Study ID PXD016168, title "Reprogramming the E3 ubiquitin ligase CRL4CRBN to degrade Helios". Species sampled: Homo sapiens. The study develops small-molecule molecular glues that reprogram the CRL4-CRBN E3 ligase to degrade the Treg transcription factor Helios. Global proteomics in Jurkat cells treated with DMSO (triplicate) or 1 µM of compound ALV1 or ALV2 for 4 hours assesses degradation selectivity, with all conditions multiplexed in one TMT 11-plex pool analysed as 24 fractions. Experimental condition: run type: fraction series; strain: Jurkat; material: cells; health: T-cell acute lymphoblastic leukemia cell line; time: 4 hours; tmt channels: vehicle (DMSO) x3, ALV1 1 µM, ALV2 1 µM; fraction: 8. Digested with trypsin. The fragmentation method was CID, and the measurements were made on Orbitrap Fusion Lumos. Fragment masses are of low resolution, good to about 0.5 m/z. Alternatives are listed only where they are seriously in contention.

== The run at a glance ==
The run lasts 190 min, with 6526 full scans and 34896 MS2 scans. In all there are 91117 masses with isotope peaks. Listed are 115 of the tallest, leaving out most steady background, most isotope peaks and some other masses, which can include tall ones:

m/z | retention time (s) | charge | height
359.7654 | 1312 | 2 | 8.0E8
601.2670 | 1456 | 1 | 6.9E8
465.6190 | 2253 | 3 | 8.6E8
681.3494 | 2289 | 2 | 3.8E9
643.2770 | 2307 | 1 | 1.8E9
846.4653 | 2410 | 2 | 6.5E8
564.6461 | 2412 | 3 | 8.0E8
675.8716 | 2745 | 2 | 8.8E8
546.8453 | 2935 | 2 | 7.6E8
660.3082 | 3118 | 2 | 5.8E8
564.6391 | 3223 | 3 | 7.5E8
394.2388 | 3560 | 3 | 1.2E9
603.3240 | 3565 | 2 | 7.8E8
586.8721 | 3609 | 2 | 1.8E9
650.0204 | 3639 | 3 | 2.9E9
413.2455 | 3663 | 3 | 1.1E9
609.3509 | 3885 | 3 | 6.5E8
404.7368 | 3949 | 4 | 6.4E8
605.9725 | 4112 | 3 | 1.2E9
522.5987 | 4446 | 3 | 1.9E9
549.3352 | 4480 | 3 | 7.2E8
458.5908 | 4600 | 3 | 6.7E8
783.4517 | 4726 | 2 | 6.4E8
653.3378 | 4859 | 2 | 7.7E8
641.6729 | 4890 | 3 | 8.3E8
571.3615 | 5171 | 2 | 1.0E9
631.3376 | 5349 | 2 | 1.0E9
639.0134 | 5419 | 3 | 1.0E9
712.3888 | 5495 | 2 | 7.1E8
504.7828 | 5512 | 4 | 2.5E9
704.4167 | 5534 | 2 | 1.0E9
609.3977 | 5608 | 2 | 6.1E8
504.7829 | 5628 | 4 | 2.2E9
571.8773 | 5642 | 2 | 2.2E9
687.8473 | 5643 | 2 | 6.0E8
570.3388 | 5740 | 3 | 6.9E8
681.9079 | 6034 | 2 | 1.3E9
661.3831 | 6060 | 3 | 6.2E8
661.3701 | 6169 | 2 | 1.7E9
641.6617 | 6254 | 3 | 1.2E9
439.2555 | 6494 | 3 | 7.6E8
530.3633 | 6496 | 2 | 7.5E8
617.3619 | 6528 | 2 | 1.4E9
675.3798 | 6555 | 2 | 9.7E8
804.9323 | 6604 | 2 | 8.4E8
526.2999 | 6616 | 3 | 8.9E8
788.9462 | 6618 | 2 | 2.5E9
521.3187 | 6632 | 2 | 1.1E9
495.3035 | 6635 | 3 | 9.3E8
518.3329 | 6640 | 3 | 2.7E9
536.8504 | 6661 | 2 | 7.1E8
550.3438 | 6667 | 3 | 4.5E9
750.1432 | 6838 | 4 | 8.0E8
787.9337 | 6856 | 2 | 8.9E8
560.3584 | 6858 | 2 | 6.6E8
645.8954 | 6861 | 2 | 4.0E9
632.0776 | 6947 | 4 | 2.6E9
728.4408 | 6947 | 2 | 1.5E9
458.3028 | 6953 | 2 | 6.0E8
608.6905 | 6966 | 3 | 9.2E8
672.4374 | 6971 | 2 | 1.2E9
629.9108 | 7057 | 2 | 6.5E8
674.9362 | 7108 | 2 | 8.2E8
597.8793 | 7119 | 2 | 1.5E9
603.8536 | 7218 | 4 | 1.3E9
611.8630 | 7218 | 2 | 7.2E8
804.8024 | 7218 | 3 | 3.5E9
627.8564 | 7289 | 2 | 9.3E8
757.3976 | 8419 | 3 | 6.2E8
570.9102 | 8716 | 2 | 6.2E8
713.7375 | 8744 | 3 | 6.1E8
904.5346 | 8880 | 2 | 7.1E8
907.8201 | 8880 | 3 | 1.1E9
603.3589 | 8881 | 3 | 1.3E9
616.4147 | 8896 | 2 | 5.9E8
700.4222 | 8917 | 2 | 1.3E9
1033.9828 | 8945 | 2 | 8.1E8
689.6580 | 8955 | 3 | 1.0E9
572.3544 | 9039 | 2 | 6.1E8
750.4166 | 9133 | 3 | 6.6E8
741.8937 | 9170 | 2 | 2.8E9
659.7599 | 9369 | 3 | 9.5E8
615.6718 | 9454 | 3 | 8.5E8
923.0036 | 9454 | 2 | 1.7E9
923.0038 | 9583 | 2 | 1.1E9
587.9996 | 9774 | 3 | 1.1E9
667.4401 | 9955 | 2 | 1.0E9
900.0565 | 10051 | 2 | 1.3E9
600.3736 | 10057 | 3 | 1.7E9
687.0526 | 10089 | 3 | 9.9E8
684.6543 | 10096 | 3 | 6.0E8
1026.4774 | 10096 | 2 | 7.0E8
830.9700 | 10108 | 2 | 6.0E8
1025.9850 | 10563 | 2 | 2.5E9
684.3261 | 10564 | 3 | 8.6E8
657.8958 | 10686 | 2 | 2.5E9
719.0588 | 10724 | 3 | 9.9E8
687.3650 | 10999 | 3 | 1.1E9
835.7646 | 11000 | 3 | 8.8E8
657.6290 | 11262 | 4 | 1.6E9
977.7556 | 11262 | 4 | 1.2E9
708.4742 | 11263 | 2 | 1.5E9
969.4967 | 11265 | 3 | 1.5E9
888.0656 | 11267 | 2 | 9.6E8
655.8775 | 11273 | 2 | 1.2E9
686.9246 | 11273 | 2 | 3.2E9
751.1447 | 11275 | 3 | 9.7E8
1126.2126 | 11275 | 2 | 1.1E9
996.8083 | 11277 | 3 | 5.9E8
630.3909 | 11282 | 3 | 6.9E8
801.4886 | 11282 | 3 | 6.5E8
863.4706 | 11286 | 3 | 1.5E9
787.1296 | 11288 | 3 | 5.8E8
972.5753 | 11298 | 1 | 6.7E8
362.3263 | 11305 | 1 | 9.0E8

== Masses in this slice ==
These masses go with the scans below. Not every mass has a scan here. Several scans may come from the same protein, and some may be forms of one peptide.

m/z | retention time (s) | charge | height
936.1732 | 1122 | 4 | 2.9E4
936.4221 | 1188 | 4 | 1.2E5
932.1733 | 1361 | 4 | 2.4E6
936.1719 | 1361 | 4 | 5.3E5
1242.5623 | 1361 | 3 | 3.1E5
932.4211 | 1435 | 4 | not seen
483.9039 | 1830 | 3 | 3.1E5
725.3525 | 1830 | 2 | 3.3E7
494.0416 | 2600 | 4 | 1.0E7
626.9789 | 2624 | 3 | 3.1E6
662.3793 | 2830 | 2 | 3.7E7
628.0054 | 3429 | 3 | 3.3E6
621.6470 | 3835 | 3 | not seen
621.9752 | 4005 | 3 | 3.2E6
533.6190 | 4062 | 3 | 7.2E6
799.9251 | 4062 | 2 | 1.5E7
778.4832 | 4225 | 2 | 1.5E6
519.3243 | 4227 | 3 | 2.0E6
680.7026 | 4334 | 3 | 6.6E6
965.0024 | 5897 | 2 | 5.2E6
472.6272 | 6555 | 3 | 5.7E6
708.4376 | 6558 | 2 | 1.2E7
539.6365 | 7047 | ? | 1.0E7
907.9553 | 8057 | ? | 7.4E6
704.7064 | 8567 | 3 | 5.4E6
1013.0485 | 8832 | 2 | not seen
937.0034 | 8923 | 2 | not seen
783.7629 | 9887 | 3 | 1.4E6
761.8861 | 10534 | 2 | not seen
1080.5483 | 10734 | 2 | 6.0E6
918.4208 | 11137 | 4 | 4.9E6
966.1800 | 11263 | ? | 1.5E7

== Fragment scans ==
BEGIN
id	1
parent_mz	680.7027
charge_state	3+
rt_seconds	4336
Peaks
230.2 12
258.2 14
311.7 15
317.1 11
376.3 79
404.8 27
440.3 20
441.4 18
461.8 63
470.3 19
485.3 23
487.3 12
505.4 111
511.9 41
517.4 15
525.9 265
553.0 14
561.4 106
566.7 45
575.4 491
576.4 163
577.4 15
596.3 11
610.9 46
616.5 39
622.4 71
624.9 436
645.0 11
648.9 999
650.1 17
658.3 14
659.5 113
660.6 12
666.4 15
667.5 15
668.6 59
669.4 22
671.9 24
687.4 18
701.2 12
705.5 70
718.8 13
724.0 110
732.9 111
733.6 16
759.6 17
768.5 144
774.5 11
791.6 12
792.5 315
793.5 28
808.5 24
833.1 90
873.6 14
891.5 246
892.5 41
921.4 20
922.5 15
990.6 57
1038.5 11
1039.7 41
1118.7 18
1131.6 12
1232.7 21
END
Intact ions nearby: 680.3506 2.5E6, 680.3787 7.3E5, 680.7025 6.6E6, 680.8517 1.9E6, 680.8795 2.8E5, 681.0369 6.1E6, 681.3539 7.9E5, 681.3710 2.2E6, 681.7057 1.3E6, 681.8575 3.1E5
Peaks accounted for: y1 +K[TMT6plex] = 376.3; y2 +E = 505.4; y3 +A = 576.4; y4 +E = 705.5; y5 +S = 792.5; y6 +V = 891.5; y7 +V = 990.6; y8 +Q = 1118.7; y9 +N = 1232.7; b3 +[TMT6plex]-SPA = 485.3; b4 +H = 622.4; b5 +W = 808.5; b5(2+) = 404.8; b6(2+) +N = 461.8; b7(2+) +Q = 525.9; b8(2+) +V = 575.4; b9(2+) +V = 624.9; b10(2+) +S = 668.6; b11(2+) +E = 732.9; b12(2+) +A = 768.5; b13(2+) +E = 833.1; b10-H2O(2+) = 659.5; b11-H2O(2+) = 724.0; y3 isotope = 577.4; y5 isotope = 793.5; y6 isotope = 892.5
Potential peptides:
1. [TMT6plex]-SPAHWNQVVSEAEK[TMT6plex] [99%]

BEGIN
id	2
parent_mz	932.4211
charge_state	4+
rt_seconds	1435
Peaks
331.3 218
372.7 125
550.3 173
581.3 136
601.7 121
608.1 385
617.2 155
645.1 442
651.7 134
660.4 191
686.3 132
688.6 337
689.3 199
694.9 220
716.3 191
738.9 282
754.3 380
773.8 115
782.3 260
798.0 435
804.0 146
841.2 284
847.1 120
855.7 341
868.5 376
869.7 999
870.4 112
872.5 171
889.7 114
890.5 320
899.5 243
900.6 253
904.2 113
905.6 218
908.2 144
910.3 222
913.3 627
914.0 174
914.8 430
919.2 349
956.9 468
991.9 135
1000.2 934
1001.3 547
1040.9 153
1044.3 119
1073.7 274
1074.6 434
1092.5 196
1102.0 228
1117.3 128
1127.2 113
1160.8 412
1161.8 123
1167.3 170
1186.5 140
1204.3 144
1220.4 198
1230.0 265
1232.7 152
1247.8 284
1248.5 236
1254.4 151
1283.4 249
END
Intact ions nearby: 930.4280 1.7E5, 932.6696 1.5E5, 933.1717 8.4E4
Peaks accounted for: y3 +SSK[TMT6plex] = 550.3; y6 +QHG = 872.5; y12(2+) = 754.3; y13(2+) +S = 798.0; y16(2+) +SGS = 913.3; y17(2+) +S = 956.9; y18(2+) +S = 1000.2; y21(2+) +SSF = 1160.8; y23(2+) +SS = 1248.5; y24(2+) +A = 1283.4; b1 +[TMT6plex]-T = 331.3; b7 = 900.6; b10 +C[Carbamidomethyl]TA = 1232.7; b16(2+) = 908.2
Potential peptides:
1. [TMT6plex]-TPPSSNSC[Carbamidomethyl]TASSSSFSSSGSSMSSSQN[Deamidated]QHGSSK[TMT6plex] [80%]
2. [TMT6plex]-TPPSSNSC[Carbamidomethyl]TASSSSFSSSGSSMSSSQ[Deamidated]NQHGSSK[TMT6plex] [10%]

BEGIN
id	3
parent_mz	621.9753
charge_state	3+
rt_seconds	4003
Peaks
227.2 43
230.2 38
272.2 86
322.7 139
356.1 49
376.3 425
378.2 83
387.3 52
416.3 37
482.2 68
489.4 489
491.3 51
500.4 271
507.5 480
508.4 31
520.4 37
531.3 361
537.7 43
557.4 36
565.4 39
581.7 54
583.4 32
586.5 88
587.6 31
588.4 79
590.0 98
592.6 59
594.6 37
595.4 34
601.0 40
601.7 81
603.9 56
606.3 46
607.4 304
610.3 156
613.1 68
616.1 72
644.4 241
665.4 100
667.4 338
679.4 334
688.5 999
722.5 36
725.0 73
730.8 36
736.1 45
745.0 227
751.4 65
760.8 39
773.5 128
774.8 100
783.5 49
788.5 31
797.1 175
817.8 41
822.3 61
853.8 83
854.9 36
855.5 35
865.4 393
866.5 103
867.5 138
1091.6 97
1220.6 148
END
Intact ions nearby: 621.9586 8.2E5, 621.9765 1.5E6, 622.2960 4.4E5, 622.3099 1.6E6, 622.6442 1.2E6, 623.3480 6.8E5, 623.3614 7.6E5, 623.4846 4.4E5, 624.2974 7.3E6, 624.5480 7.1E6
Peaks accounted for: y1 +K[TMT6plex] = 376.3; y2 +M = 507.5; y3 +H = 644.4; y3(2+) = 322.7; y4 +E = 773.5; y4(2+) = 387.3; y6(2+) +PE = 500.4; y7(2+) +N = 557.4; y9(2+) +GY = 667.4; y10(2+) +N[Deamidated] = 725.0; b1 +[TMT6plex]-W = 416.3; b2 +N[Deamidated] = 531.3; b3 +G = 588.4; b4 +Y = 751.4; b5 +N = 865.4; b7 +PE = 1091.6; b8 +E = 1220.6; b9(2+) +H = 679.4; b10(2+) +M = 745.0; y2-H2O = 489.4; y6-H2O(2+) = 491.3; b8-H2O(2+) = 601.7; y2 isotope = 508.4; b5 isotope = 866.5
Potential peptides:
1. [TMT6plex]-WN[Deamidated]GYNPEEHMK[TMT6plex] [99%]

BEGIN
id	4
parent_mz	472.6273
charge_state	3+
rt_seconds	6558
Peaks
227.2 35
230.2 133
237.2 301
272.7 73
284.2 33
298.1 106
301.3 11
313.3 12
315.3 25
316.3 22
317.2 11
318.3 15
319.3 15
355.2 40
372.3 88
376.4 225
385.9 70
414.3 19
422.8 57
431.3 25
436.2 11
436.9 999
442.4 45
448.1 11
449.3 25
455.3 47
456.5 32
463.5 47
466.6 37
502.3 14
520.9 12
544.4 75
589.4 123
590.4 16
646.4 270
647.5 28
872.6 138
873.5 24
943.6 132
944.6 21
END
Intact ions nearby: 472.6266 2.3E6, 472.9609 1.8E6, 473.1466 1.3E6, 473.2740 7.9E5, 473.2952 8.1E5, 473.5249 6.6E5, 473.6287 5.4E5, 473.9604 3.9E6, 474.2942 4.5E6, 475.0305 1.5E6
Peaks accounted for: y1 +K[TMT6plex] = 376.4; y2(2+) +P = 237.2; y3(2+) +A = 272.7; y5(2+) +PE = 385.9; b2 +[TMT6plex]-VL = 442.4; b3 +F = 589.4; b4 +G = 646.4; b5(2+) +P = 372.3; b6 +E = 872.6; b6(2+) = 436.9; b7 +A = 943.6; y2-H2O = 455.3; b7-H2O(2+) = 463.5; b3 isotope = 590.4; b4 isotope = 647.5; b6 isotope = 873.5; b7 isotope = 944.6
Potential peptides:
1. [TMT6plex]-VLFGPEAPK[TMT6plex] [99%]

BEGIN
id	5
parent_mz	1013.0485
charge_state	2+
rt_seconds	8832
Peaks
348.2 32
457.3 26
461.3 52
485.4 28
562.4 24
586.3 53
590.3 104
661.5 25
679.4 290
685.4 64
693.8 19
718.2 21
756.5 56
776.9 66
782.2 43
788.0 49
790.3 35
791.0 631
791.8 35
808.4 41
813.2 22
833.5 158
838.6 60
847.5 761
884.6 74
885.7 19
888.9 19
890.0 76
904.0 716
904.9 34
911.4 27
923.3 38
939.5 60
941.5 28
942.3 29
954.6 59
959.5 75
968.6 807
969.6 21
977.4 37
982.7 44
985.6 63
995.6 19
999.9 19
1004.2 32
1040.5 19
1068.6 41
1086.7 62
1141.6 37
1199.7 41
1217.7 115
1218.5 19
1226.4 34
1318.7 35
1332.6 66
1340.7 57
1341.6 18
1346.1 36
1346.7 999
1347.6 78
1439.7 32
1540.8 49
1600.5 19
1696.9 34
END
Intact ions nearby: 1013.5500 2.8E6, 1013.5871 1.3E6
Peaks accounted for: y6 = 679.4; y7 +E = 808.4; y8 +M = 939.5; y9 +T = 1040.5; y10 +T = 1141.6; y12 +AQ = 1340.7; y13 +V = 1439.7; y14 +T = 1540.8; y16 +GV = 1696.9; b3 +[TMT6plex]-VGV = 485.4; b4 +T = 586.3; b5 +V = 685.4; b6 +A = 756.5; b7 +Q = 884.6; b8 +T = 985.6; b9 +T = 1086.7; b10 +M = 1217.7; b11 +E = 1346.7; b13(2+) +PH = 791.0; b14(2+) +L = 847.5; b15(2+) +L = 904.0; y7-H2O = 790.3; y8-H2O(2+) = 461.3; b9-H2O = 1068.6; b10-H2O = 1199.7; a3 = 457.3; b16(2+) or b8-NH3 = 968.6; p-H2O(2+) = 1004.2; b7 isotope = 885.7; y12 isotope = 1341.6; b11 isotope = 1347.6
Potential peptides:
1. [TMT6plex]-VGVTVAQTTMEPHLLEA [99%]

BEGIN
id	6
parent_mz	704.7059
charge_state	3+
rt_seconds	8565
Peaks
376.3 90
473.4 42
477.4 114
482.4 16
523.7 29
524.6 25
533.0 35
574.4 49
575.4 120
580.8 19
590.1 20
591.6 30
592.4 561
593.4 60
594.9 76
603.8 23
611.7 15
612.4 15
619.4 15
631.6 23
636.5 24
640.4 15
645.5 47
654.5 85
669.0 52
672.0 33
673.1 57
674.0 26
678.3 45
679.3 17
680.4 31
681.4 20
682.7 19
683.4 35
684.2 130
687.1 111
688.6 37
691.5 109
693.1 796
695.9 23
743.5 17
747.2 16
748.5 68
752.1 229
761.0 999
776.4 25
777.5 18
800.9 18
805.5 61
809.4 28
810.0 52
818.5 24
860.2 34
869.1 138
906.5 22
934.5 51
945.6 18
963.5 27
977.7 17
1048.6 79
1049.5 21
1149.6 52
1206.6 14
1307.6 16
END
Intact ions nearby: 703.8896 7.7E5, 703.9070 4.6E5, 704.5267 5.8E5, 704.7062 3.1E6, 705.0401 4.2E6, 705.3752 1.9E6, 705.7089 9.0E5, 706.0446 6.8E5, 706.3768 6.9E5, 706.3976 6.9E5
Peaks accounted for: y1 +K[TMT6plex] = 376.3; y2 +T = 477.4; y3 +D = 592.4; y4 +V = 691.5; y5 +N = 805.5; y7 +GT = 963.5; y8(2+) +T = 533.0; y9(2+) +N = 590.1; b3 +[TMT6plex]-IEF = 619.4; b4 +E = 748.5; b5 +W = 934.5; b6 +N = 1048.6; b7 +T = 1149.6; b9(2+) +GT = 654.5; b11(2+) +NV = 761.0; b12(2+) +D = 818.5; b13(2+) +T = 869.1; y3-H2O = 574.4; b8-H2O(2+) = 594.9; b9-H2O(2+) = 645.5; b11-H2O(2+) = 752.1; b7(2+) or y3-NH3 = 575.4; y3 isotope = 593.4; b6 isotope = 1049.5
Potential peptides:
1. [TMT6plex]-IEFEWNTGTNVDTK[TMT6plex] [99%]

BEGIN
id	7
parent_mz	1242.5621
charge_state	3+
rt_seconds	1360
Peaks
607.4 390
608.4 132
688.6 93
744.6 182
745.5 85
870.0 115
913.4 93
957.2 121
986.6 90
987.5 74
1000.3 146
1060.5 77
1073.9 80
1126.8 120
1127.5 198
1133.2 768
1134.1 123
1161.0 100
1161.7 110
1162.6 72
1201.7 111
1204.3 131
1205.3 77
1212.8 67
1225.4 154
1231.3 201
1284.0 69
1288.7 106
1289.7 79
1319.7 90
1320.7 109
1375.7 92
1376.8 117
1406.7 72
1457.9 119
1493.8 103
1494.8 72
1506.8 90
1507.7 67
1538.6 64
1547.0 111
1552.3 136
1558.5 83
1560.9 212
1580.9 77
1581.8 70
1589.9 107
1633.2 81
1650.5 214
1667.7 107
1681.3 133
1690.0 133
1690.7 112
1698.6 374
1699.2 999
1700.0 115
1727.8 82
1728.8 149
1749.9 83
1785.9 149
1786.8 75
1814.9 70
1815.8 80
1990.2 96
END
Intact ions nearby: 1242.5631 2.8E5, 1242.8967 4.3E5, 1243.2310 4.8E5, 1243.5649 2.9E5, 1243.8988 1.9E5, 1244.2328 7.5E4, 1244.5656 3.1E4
Peaks accounted for: y4 = 607.4; y5 +H = 744.6; y7 +NQ = 986.6; y9 +SQ = 1201.7; y10 +S = 1288.7; y11 +S = 1375.7; y11(2+) = 688.6; y12 +M = 1506.8; y18(2+) = 1000.3; y19(2+) +F = 1073.9; y22(2+) +SSS = 1204.3; y32(2+) = 1698.6; b8 = 1060.5; b9 +T = 1161.7; b11 +AS = 1319.7; b12 +S = 1406.7; b13 +S = 1493.8; b14 +S = 1580.9; b15 +F = 1727.8; b16 +S = 1814.9; y4 isotope = 608.4; y5 isotope = 745.5; b9 isotope = 1162.6; y10 isotope = 1289.7; b13 isotope = 1494.8; y12 isotope = 1507.7; b14 isotope = 1581.8; b16 isotope = 1815.8
Potential peptides:
1. [TMT6plex]-TPPSSNSC[Carbamidomethyl]TASSSSFSSSGSSMSSSQNQHGSSK[TMT6plex] [99%]

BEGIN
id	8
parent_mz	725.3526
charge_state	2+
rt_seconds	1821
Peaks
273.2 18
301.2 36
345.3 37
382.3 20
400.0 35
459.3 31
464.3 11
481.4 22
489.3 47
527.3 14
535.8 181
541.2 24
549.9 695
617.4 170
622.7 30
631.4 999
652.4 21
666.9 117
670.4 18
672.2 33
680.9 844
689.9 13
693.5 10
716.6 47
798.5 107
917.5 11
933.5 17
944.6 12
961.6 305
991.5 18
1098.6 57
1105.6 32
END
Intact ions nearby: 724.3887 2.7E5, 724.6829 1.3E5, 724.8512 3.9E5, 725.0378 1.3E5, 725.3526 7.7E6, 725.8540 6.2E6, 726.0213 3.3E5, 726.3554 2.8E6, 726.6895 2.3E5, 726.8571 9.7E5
Peaks accounted for: y4 = 489.3; y9 = 1105.6; b1 +[TMT6plex]-D = 345.3; b2 +N = 459.3; b4 +PN = 670.4; b5 +Q = 798.5; b6 +Y = 961.6; b7 +H = 1098.6; b7(2+) = 549.9; b8(2+) +Y = 631.4; b9(2+) +V = 680.9; p-H2O(2+) = 716.6
Potential peptides:
1. [TMT6plex]-DNPNQYHYVA [99%]

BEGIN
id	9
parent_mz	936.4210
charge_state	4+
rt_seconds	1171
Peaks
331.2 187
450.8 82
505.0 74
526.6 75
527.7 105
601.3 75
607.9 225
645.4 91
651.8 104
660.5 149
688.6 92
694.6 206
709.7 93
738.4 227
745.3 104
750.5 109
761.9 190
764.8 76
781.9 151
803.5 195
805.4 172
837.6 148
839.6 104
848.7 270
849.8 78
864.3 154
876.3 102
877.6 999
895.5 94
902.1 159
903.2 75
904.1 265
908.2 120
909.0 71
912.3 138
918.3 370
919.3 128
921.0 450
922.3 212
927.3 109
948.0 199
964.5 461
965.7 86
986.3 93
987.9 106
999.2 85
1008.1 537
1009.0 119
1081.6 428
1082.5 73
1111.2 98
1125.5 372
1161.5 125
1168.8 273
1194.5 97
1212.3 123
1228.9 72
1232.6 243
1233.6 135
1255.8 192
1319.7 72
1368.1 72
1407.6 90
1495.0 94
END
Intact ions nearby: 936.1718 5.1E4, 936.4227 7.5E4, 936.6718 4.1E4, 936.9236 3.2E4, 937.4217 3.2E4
Peaks accounted for: y9(2+) = 601.3; y12(2+) +M[Oxidation]SS = 761.9; y13(2+) +S = 805.4; y15(2+) +GS = 877.6; y16(2+) +S = 921.0; y17(2+) +S = 964.5; y18(2+) +S = 1008.1; y19(2+) +F = 1081.6; y20(2+) +S = 1125.5; y20(3+) = 750.5; y21(2+) +S = 1168.8; y22(2+) +S = 1212.3; y23(2+) +S = 1255.8; y23(3+) = 837.6; b1 +[TMT6plex]-T = 331.2; b9 = 1161.5; b10 +A = 1232.6; b11 +S = 1319.7; b16(2+) = 908.2; b10 isotope = 1233.6
Potential peptides:
1. [TMT6plex]-TPPSSNSC[Carbamidomethyl]TASSSSFSSSGSSM[Oxidation]SSSQNQHGSSK[TMT6plex] picked at isotope +1 [90%]

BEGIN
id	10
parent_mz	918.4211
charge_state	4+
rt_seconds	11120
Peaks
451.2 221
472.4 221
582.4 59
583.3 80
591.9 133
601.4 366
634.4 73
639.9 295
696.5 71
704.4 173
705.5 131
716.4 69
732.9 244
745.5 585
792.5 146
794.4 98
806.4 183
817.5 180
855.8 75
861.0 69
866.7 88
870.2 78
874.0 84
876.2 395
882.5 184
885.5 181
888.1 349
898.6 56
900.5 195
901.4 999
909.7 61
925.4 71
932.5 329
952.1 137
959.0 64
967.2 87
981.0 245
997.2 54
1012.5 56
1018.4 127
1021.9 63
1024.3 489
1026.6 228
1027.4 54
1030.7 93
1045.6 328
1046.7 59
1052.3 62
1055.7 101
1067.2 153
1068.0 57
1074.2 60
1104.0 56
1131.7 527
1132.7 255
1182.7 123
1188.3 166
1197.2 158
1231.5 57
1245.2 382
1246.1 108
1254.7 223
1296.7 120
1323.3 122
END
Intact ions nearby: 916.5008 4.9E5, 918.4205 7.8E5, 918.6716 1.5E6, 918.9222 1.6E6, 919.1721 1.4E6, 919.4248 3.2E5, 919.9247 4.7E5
Peaks accounted for: y4 = 472.4; y5 +E = 601.4; y6 +D = 716.4; y7 +T = 817.5; y8 +D = 932.5; y9 +L = 1045.6; y10 +H = 1182.7; y10(2+) = 591.9; y11 +N = 1296.7; y16(2+) = 1030.7; y17(2+) +F = 1104.0; y19(2+) +EG = 1197.2; y20(2+) +D = 1254.7; y21(2+) +H = 1323.3; y21(3+) = 882.5; b3 +[TMT6plex]-QIY = 634.4; b4 +C[Carbamidomethyl] = 794.4; b5 +M = 925.4; b6 +T = 1026.6; b7(2+) +H = 582.4; b8(2+) +D = 639.9; b9(2+) +E = 704.4; b10(2+) +G = 732.9; b11(2+) +F = 806.4; b12(2+) +Y = 888.1; b13(2+) +W = 981.0; b14(2+) +W = 1074.2; b15(2+) +D = 1131.7; b17(2+) +LN = 1245.2; b18(3+) +H = 876.2; b22(3+) = 1024.3; y5-H2O = 583.3; b16(2+) or y19-H2O(2+) = 1188.3; y9 isotope = 1046.7
Potential peptides:
1. [TMT6plex]-QIYC[Carbamidomethyl]MTHDEGFYWWDLNHLDTDEPVTR [99%]

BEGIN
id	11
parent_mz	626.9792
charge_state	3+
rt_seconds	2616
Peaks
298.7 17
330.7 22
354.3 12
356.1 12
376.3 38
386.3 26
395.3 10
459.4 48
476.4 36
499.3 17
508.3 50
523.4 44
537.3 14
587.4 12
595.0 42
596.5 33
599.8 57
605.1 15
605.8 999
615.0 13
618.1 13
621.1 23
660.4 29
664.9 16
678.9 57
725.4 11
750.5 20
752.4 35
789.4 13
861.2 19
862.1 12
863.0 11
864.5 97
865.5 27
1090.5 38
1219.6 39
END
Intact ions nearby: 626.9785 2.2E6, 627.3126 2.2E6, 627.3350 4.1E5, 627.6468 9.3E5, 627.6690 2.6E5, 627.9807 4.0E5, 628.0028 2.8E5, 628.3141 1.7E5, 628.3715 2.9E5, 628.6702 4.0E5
Against scan 3, the neutral mass is about 15.01 Da heavier. Shared peaks include that scan's b9(2+) and y1. Shifted by that mass, divided by the ion's charge: scan 3's b10(2+) to 752.4, y3(2+) to 330.7, y6(2+) to 508.3.
Peaks accounted for: y1 +K[TMT6plex] = 376.3; y2 +M[Oxidation] = 523.4; y3 +H = 660.4; y3(2+) = 330.7; y4 +E = 789.4; y6(2+) +PE = 508.3; b4 = 750.5; b5 +N = 864.5; b7 +PE = 1090.5; b8 +E = 1219.6; b9(2+) +H = 678.9; b10(2+) +M[Oxidation] = 752.4; p-H2O(3+) = 621.1; b5 isotope = 865.5
Potential peptides:
1. [TMT6plex]-WNGYNPEEHM[Oxidation]K[TMT6plex] [99%]

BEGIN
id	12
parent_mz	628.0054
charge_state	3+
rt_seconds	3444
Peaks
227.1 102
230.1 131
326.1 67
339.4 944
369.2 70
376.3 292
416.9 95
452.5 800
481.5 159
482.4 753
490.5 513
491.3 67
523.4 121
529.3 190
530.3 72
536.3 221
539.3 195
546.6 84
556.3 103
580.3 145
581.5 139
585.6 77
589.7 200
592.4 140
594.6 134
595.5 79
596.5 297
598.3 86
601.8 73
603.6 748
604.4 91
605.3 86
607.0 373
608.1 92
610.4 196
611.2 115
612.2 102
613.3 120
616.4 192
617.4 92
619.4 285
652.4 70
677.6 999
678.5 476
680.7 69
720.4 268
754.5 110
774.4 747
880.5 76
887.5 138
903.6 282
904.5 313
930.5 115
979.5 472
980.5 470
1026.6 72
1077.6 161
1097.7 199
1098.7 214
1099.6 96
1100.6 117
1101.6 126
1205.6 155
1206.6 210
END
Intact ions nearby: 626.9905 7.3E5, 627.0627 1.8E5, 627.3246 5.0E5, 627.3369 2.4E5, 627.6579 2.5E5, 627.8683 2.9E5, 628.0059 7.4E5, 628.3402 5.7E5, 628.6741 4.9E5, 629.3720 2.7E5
Peaks accounted for: y1 +K[TMT6plex] = 376.3; y2 +F = 523.4; y3 +G = 580.3; y4 +P = 677.6; y4(2+) = 339.4; y6 +PE = 903.6; y6(2+) = 452.5; y10(3+) = 556.3; b6 = 979.5; b6(2+) = 490.5; b7(2+) +P = 539.3; b8 +E = 1205.6; b8(2+) = 603.6; b10(2+) +PG = 680.7; b6-H2O(2+) = 481.5; y11(3+) or b8-H2O(2+) = 594.6; y4 isotope = 678.5
Potential peptides:
1. TDFK[TMT6plex]EEPEPGFK[TMT6plex] [99%]

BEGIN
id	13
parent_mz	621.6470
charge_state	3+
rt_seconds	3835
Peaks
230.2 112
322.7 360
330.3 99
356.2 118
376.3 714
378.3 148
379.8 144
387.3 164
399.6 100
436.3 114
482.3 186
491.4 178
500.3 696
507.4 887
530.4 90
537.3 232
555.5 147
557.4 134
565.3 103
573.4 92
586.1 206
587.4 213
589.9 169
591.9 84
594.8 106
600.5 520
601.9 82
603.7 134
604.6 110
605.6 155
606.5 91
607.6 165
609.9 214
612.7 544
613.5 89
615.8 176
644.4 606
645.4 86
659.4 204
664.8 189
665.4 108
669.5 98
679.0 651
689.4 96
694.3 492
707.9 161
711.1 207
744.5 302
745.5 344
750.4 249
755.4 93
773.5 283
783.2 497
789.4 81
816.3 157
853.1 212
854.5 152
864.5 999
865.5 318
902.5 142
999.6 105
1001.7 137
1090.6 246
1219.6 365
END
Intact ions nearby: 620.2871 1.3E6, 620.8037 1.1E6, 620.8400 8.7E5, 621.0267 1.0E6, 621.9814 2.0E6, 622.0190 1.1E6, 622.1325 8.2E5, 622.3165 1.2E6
Compared with scan 3, the neutral mass is about 0.98 Da lighter. Shared peaks include that scan's y1, y2, y3, y3(2+), y4, y4(2+), y6(2+) and y7(2+).
Peaks accounted for: y1 +K[TMT6plex] = 376.3; y2 +M = 507.4; y3 +H = 644.4; y3(2+) = 322.7; y4 +E = 773.5; y4(2+) = 387.3; y5 +E = 902.5; y6 +P = 999.6; y6(2+) = 500.3; y7(2+) +N = 557.4; b2 +[TMT6plex]-WN = 530.4; b3 +G = 587.4; b4 +Y = 750.4; b5 +N = 864.5; b7 +PE = 1090.6; b8 +E = 1219.6; b9(2+) +H = 679.0; b10(2+) +M = 744.5; y4-H2O = 755.4; p-H2O(3+) = 615.8; y3 isotope = 645.4; b5 isotope = 865.5
Potential peptides:
1. [TMT6plex]-WNGYNPEEHMK[TMT6plex] [99%]

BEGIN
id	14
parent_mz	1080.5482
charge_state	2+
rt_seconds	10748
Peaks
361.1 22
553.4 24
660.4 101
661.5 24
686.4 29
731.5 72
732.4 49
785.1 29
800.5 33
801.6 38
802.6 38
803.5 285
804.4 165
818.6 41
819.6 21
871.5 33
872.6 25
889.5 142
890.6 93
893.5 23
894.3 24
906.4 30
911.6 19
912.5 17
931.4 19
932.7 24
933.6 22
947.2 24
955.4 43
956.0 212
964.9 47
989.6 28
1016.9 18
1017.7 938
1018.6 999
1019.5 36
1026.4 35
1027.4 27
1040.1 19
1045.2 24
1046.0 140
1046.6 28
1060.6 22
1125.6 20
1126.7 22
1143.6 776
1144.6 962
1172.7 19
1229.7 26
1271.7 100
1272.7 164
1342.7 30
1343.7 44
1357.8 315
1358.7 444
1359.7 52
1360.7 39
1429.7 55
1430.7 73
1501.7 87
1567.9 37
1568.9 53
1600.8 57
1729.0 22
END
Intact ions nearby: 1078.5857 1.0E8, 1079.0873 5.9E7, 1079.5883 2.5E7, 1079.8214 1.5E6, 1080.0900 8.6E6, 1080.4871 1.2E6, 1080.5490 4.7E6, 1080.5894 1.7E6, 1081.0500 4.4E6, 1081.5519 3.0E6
Peaks accounted for: y7 = 803.5; y10 +GGE = 1046.6; y11 +P = 1143.6; y12 +Q = 1271.7; y13 +A = 1342.7; y14 +S = 1429.7; b1 +[TMT6plex]-M = 361.1; b4 +SIV = 660.4; b5 +A = 731.5; b6 +S = 818.6; b7 +A = 889.5; b8 +Q = 1017.7; b12 = 1357.8; b14 +PL = 1567.9; y11-H2O = 1125.6; b6-H2O = 800.5; b7-H2O = 871.5; b4 isotope = 661.5; y7 isotope = 804.4; b6 isotope = 819.6; b7 isotope = 890.6
Potential peptides:
1. [TMT6plex]-MSIVASAQPGGEPLC[Carbamidomethyl]TVDV [99%]

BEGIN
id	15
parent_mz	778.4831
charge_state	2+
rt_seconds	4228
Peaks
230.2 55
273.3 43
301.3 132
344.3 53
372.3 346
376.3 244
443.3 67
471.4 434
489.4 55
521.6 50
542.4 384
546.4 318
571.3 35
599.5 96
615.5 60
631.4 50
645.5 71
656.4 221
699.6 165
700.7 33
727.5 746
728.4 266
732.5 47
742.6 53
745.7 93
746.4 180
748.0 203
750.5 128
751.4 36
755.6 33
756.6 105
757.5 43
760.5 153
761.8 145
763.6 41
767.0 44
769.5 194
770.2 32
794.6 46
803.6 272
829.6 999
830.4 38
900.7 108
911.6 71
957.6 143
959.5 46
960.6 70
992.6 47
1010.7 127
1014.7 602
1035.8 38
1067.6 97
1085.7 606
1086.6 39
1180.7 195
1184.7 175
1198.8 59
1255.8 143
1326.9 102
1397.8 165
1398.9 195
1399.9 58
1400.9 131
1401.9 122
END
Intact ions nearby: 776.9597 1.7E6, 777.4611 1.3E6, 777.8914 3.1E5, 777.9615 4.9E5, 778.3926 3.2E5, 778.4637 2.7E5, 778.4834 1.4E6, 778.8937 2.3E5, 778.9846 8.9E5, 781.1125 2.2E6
Peaks accounted for: y1 +K[TMT6plex] = 376.3; y2 +I = 489.4; y3 +G = 546.4; y4 +V = 645.5; y5 +S = 732.5; y6 +P = 829.6; y7 +A = 900.7; y8 +G = 957.6; y9 +G = 1014.7; y10 +A = 1085.7; y11 +V = 1184.7; y12 +A = 1255.8; b1 +[TMT6plex]-A = 301.3; b2 +A = 372.3; b3 +V = 471.4; b4 +A = 542.4; b5 +G = 599.5; b6 +G = 656.4; b7 +A = 727.5; b9 +PS = 911.6; b10 +V = 1010.7; b11 +G = 1067.6; b12 +I = 1180.7; b10-H2O = 992.6; a1 = 273.3; a2 = 344.3; a3 = 443.3; a5 = 571.3; p-H2O(2+) = 769.5; b7 isotope = 728.4; y6 isotope = 830.4; y10 isotope = 1086.6
Potential peptides:
1. [TMT6plex]-AAVAGGAPSVGIK[TMT6plex] [99%]

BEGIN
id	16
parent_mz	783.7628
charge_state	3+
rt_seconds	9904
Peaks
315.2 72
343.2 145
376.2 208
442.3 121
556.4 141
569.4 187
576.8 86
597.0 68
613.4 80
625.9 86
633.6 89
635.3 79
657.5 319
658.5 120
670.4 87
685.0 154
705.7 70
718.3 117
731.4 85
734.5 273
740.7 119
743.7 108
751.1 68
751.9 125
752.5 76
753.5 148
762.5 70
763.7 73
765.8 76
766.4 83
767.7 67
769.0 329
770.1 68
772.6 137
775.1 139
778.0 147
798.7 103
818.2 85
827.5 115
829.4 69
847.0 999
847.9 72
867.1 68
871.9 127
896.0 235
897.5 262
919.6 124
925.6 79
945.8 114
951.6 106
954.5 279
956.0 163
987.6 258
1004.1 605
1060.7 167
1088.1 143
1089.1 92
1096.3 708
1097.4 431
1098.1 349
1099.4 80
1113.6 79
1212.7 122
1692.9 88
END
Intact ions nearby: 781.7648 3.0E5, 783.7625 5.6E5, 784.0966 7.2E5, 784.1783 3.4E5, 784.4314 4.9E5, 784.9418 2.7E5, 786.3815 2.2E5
Peaks accounted for: no ion series assigned
Potential peptides: no peptide assigned

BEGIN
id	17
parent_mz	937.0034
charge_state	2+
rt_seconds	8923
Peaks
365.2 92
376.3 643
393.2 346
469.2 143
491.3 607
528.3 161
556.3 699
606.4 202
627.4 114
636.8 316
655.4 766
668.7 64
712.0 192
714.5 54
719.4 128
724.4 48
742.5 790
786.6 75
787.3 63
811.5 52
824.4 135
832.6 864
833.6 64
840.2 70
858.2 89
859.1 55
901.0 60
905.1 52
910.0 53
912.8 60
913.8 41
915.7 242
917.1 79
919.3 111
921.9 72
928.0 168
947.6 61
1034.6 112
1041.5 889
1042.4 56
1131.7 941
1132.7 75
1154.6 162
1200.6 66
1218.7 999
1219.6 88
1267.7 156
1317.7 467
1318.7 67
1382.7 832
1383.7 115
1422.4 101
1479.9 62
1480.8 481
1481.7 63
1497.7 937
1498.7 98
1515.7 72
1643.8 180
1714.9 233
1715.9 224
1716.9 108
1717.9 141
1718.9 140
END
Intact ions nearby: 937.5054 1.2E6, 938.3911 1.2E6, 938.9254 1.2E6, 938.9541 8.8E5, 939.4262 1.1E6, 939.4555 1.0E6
Peaks accounted for: y1 +K[TMT6plex] = 376.3; y2 +D = 491.3; y3 +D = 606.4; y4 +L = 719.4; y5 +L = 832.6; y6 +D = 947.6; y7 +S = 1034.6; y8 +P = 1131.7; y9 +S = 1218.7; y10 +V = 1317.7; y11 +Y = 1480.8; b1 +[TMT6plex]-Y = 393.2; b2 +Y = 556.3; b3 +V = 655.4; b4 +S = 742.5; b7 +PSD = 1041.5; b8 +L = 1154.6; b9 +L = 1267.7; b10 +D = 1382.7; b11 +D = 1497.7; y9-H2O = 1200.6; b4-H2O = 724.4; a1 = 365.2; a2 = 528.3; a3 = 627.4; a4 = 714.5; a5 = 811.5; p-H2O(2+) = 928.0; y5 isotope = 833.6; b7 isotope = 1042.4; y8 isotope = 1132.7; y9 isotope = 1219.6; y10 isotope = 1318.7; b10 isotope = 1383.7; y11 isotope = 1481.7; b11 isotope = 1498.7
Potential peptides:
1. [TMT6plex]-YYVSPSDLLDDK[TMT6plex] [99%]

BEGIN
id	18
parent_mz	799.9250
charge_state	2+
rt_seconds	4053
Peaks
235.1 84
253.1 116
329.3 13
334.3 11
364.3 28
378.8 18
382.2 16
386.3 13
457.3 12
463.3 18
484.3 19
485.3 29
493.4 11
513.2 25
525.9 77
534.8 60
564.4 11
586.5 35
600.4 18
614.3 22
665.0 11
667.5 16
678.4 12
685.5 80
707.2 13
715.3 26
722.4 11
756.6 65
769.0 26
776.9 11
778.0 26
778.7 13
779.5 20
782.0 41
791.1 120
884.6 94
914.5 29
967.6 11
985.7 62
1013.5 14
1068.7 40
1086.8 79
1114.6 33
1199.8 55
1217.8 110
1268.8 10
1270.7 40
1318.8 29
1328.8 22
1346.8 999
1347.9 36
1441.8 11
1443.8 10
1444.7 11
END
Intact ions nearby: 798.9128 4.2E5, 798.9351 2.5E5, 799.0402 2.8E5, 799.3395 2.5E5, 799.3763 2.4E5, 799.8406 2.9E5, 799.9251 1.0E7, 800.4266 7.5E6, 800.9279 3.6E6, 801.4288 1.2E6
Compared with scan 5, this peptide measures about 426.25 Da lighter. Recurring here: that scan's b4, b5, b6, b7, b8, b9, b10 and b11. Shifted by that mass: scan 5's y6 to 253.1 (y2 here), y7 to 382.2 (y3 here), y8 to 513.2 (y4 here), y9 to 614.3 (y5 here), y10 to 715.3 (y6 here).
Peaks accounted for: y2 +PH = 253.1; y3 +E = 382.2; y4 +M = 513.2; y5 +T = 614.3; y6 +T = 715.3; y8 +AQ = 914.5; y10 +TV = 1114.6; y12 +GV = 1270.7; b3 +[TMT6plex]-VGV = 485.3; b4 +T = 586.5; b5 +V = 685.5; b6 +A = 756.6; b7 +Q = 884.6; b8 +T = 985.7; b9 +T = 1086.8; b10 +M = 1217.8; b11 +E = 1346.8; y2-H2O = 235.1; y3-H2O = 364.3; b5-H2O = 667.5; b8-H2O = 967.6; b9-H2O = 1068.7; b10-H2O = 1199.8; b11-H2O = 1328.8; a11 = 1318.8; p-H2O(2+) = 791.1; b11 isotope = 1347.9
Potential peptides:
1. [TMT6plex]-VGVTVAQTTMEPH [99%]

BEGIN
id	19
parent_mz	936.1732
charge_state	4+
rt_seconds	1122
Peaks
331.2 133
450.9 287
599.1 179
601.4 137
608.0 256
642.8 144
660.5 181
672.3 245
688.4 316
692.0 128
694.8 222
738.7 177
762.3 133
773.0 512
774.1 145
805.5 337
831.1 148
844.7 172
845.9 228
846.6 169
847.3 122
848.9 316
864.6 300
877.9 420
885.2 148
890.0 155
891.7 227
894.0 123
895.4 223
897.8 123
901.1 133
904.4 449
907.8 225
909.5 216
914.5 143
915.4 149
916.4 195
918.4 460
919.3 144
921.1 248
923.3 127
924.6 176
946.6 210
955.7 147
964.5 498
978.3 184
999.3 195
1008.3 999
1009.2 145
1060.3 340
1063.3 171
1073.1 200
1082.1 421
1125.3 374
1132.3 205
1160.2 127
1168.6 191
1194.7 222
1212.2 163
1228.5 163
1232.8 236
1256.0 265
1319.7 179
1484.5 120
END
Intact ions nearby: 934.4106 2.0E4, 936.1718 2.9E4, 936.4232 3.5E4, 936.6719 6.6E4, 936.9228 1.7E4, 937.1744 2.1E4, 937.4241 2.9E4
Relative to scan 7, this peptide measures about 16.00 Da heavier. Recurring here: that scan's b8, b11 and y11(2+). Moved by the same mass, divided by the ion's charge: scan 7's y18(2+) to 1008.3, y22(2+) to 1212.2.
Peaks accounted for: y9(2+) = 601.4; y11(2+) +SS = 688.4; y13(2+) +SM[Oxidation] = 805.5; y14(2+) +S = 848.9; y15(2+) +G = 877.9; y16(2+) +S = 921.1; y17(2+) +S = 964.5; y18(2+) +S = 1008.3; y20(2+) +SF = 1125.3; y21(2+) +S = 1168.6; y22(2+) +S = 1212.2; y23(2+) +S = 1256.0; b1 +[TMT6plex]-T = 331.2; b8 = 1060.3; b11 +TAS = 1319.7; b16(2+) = 907.8
Potential peptides:
1. [TMT6plex]-TPPSSNSC[Carbamidomethyl]TASSSSFSSSGSSM[Oxidation]SSSQNQHGSSK[TMT6plex] [99%]

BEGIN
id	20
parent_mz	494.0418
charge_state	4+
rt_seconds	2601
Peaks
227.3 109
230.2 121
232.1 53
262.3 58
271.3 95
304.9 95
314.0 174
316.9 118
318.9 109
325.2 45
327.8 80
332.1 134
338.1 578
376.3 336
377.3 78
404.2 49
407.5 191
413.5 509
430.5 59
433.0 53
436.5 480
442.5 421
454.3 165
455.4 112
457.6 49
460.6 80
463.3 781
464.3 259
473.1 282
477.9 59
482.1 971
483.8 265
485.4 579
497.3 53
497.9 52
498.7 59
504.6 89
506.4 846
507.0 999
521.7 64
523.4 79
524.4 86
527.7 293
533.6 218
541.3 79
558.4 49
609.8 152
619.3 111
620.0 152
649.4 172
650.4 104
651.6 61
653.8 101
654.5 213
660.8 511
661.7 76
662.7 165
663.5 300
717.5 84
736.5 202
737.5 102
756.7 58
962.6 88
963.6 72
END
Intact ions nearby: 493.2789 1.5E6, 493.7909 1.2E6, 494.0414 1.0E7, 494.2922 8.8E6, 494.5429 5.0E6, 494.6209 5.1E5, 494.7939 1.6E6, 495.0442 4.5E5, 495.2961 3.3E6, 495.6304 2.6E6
Peaks accounted for: y1 +K[TMT6plex] = 376.3; y2 +S = 463.3; y2(2+) = 232.1; y3 +W = 649.4; y3(2+) = 325.2; y4 +S = 736.5; y6 +PE = 962.6; y6(2+) = 482.1; y7(2+) +K[TMT6plex] = 660.8; b2 +[TMT6plex]-SH = 454.3; b3 +S = 541.3; b3(2+) = 271.3; b4(2+) +I = 327.8; b5(2+) +K[TMT6plex] = 506.4; b5(3+) = 338.1; b7(2+) +PE = 619.3; b7(3+) = 413.5; b8(3+) +S = 442.5; b10(3+) +WS = 533.6; b3-H2O = 523.4; b5-H2O(2+) = 497.3; y1 isotope = 377.3; y2 isotope = 464.3; y4 isotope = 737.5
Potential peptides:
1. [TMT6plex]-SHSIK[TMT6plex]PESWSK[TMT6plex] [99%]

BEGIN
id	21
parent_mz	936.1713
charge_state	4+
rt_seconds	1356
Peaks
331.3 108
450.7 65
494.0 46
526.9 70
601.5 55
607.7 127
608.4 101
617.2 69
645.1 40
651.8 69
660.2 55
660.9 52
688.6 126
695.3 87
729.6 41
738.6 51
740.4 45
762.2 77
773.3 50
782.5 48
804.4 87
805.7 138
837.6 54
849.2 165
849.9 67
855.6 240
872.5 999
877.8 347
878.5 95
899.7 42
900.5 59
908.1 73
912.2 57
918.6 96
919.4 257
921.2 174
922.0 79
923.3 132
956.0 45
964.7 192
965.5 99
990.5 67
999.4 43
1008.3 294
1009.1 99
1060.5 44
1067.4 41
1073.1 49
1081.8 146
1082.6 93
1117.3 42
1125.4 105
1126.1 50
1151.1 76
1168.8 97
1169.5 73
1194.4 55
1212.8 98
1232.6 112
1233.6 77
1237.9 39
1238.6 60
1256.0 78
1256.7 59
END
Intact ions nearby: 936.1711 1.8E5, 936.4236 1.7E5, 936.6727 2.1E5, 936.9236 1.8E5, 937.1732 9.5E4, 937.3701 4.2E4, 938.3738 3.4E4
The same precursor as scan 19, but 4 min later. Recurring here: scan 19's y13(2+), y14(2+), y15(2+), y16(2+), y17(2+), y18(2+), y20(2+) and y21(2+).
Peaks accounted for: y6 = 872.5; y7(2+) +N = 494.0; y11(2+) = 688.6; y13(2+) +SM[Oxidation] = 805.7; y14(2+) +S = 849.2; y15(2+) +G = 877.8; y16(2+) +S = 921.2; y17(2+) +S = 964.7; y18(2+) +S = 1008.3; y19(2+) +F = 1081.8; y20(2+) +S = 1125.4; y21(2+) +S = 1168.8; b1 +[TMT6plex]-T = 331.3; b7 = 900.5; b8 +C[Carbamidomethyl] = 1060.5; b10 +TA = 1232.6; b16(2+) = 908.1; b10 isotope = 1233.6
Potential peptides:
1. [TMT6plex]-TPPSSNSC[Carbamidomethyl]TASSSSFSSSGSSM[Oxidation]SSSQNQHGSSK[TMT6plex] [99%]

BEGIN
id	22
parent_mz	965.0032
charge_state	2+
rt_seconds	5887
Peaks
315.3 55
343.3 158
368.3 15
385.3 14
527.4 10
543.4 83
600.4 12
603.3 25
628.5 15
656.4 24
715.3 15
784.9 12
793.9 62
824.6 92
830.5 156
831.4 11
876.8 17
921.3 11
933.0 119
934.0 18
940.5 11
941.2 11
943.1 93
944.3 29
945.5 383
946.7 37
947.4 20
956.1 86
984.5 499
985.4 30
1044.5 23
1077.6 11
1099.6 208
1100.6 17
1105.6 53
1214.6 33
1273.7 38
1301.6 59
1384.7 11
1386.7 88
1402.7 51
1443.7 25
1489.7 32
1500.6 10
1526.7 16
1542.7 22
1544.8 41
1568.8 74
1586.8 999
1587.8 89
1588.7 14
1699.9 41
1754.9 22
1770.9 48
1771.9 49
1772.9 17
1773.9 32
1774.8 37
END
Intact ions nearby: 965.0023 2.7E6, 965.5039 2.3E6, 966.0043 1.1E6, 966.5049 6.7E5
Peaks accounted for: y3 +PLR = 385.3; y5 +GT = 543.4; y6 +I = 656.4; y8 +PA = 824.6; y9 +C[Carbamidomethyl] = 984.5; y10 +D = 1099.6; y11 +D = 1214.6; y12 +S = 1301.6; y13 +T = 1402.7; y14 +S = 1489.7; y15 +P = 1586.8; y15(2+) = 793.9; b1 +[TMT6plex]-L = 343.3; b3 +PS = 527.4; b4 +T = 628.5; b6 +SD = 830.5; b7 +D = 945.5; b8 +C[Carbamidomethyl] = 1105.6; b10 +PA = 1273.7; b11 +I = 1386.7; b12 +G = 1443.7; b13 +T = 1544.8; b15 +PL = 1754.9; y13-H2O = 1384.7; y15-H2O = 1568.8; b13-H2O = 1526.7; a1 = 315.3; p-H2O(2+) = 956.1; b6 isotope = 831.4; b7 isotope = 946.7; y9 isotope = 985.4; y10 isotope = 1100.6; y15 isotope = 1587.8
Potential peptides:
1. [TMT6plex]-LPSTSDDC[Carbamidomethyl]PAIGTPLR [99%]

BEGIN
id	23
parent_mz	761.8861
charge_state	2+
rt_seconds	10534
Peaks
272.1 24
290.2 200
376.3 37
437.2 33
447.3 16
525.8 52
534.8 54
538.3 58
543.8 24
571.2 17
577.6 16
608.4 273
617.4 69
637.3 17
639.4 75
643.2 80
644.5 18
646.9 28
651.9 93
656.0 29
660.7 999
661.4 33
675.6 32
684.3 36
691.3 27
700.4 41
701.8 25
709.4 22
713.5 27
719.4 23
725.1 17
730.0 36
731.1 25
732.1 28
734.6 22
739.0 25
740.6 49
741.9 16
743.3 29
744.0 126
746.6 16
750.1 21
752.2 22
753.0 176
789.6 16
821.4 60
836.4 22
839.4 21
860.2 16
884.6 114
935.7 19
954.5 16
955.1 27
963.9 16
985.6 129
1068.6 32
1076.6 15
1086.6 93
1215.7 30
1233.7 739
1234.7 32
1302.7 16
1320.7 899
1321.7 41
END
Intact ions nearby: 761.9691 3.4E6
Peaks accounted for: y3 +SPS = 290.2; y4 +F = 437.2; y5 +T = 538.3; y6 +T = 639.4; b4 = 684.3; b6 +SL = 884.6; b7 +T = 985.6; b8 +T = 1086.6; b9 +F = 1233.7; b10 +S = 1320.7; y3-H2O = 272.1; y8-H2O = 821.4; b8-H2O = 1068.6; b9-H2O = 1215.7; b10-H2O = 1302.7; p-H2O(2+) = 753.0; b9 isotope = 1234.7; b10 isotope = 1321.7
Potential peptides:
1. [TMT6plex]-GYSFSLTTFSPS [99%]

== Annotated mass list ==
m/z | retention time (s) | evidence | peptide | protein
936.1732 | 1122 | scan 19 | [TMT6plex]-TPPSSNSC[Carbamidomethyl]TASSSSFSSSGSSM[Oxidation]SSSQNQHGSSK[TMT6plex] | MED1
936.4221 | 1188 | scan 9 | [TMT6plex]-TPPSSNSC[Carbamidomethyl]TASSSSFSSSGSSM[Oxidation]SSSQNQHGSSK[TMT6plex] picked at isotope +1 | MED1
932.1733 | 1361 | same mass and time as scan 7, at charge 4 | [TMT6plex]-TPPSSNSC[Carbamidomethyl]TASSSSFSSSGSSMSSSQNQHGSSK[TMT6plex] | MED1
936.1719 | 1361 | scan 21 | [TMT6plex]-TPPSSNSC[Carbamidomethyl]TASSSSFSSSGSSM[Oxidation]SSSQNQHGSSK[TMT6plex] | MED1
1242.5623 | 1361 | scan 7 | [TMT6plex]-TPPSSNSC[Carbamidomethyl]TASSSSFSSSGSSMSSSQNQHGSSK[TMT6plex] | MED1
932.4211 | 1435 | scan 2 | [TMT6plex]-TPPSSNSC[Carbamidomethyl]TASSSSFSSSGSSMSSSQN[Deamidated]QHGSSK[TMT6plex] (site uncertain) | MED1
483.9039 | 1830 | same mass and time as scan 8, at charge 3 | [TMT6plex]-DNPNQYHYVA | CUL4A
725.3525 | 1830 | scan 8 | [TMT6plex]-DNPNQYHYVA | CUL4A
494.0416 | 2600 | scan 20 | [TMT6plex]-SHSIK[TMT6plex]PESWSK[TMT6plex] | MED1
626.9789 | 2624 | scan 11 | [TMT6plex]-WNGYNPEEHM[Oxidation]K[TMT6plex] | SLU7
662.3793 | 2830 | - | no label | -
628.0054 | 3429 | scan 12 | TDFK[TMT6plex]EEPEPGFK[TMT6plex] | QARS1
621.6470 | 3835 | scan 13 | [TMT6plex]-WNGYNPEEHMK[TMT6plex] | SLU7
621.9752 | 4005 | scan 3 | [TMT6plex]-WN[Deamidated]GYNPEEHMK[TMT6plex] | SLU7
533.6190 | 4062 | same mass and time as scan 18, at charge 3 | [TMT6plex]-VGVTVAQTTMEPH | QARS1
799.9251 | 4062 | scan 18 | [TMT6plex]-VGVTVAQTTMEPH | QARS1
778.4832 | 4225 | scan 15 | [TMT6plex]-AAVAGGAPSVGIK[TMT6plex] | PSMA2
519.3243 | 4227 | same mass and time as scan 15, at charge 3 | [TMT6plex]-AAVAGGAPSVGIK[TMT6plex] | PSMA2
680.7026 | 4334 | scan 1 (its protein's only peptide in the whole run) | [TMT6plex]-SPAHWNQVVSEAEK[TMT6plex] | PDSS2 (rests on one peptide)
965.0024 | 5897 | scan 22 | [TMT6plex]-LPSTSDDC[Carbamidomethyl]PAIGTPLR | MED1
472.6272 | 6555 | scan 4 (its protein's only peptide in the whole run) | [TMT6plex]-VLFGPEAPK[TMT6plex] | SMARCA2 (rests on one peptide)
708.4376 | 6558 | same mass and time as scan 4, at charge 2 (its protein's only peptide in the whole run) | [TMT6plex]-VLFGPEAPK[TMT6plex] | SMARCA2 (rests on one peptide)
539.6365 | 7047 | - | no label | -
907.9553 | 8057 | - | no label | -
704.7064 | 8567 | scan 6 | [TMT6plex]-IEFEWNTGTNVDTK[TMT6plex] | APOB
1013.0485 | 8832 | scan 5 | [TMT6plex]-VGVTVAQTTMEPHLLEA | QARS1
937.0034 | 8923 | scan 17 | [TMT6plex]-YYVSPSDLLDDK[TMT6plex] | MED1
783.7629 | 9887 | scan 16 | no label | -
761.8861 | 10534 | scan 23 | [TMT6plex]-GYSFSLTTFSPS | PSMA2
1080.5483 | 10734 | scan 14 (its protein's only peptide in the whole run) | [TMT6plex]-MSIVASAQPGGEPLC[Carbamidomethyl]TVDV | DGCR8 (rests on one peptide)
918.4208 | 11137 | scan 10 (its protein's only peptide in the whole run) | [TMT6plex]-QIYC[Carbamidomethyl]MTHDEGFYWWDLNHLDTDEPVTR | WDR89 (rests on one peptide)
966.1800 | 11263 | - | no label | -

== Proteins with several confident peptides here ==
- Scans 2, 7, 9, 17, 19, 20, 21 and 22: 4 peptides of Mediator of RNA polymerase II transcription subunit 1 (MED1, Q15648). These scans cover residues 224-235, 793-808, 1259-1291 and 1525-1535 of its 1581 residues.
- Scans 5, 12 and 18: 3 peptides of Glutamine--tRNA ligase (QARS1, P47897). These scans cover residues 539-555 and 617-628 of its 775 residues.
- Scans 15 and 23: 2 peptides of Proteasome subunit alpha type-2 (PSMA2, P25787). These scans cover residues 5-16 and 27-39 of its 234 residues.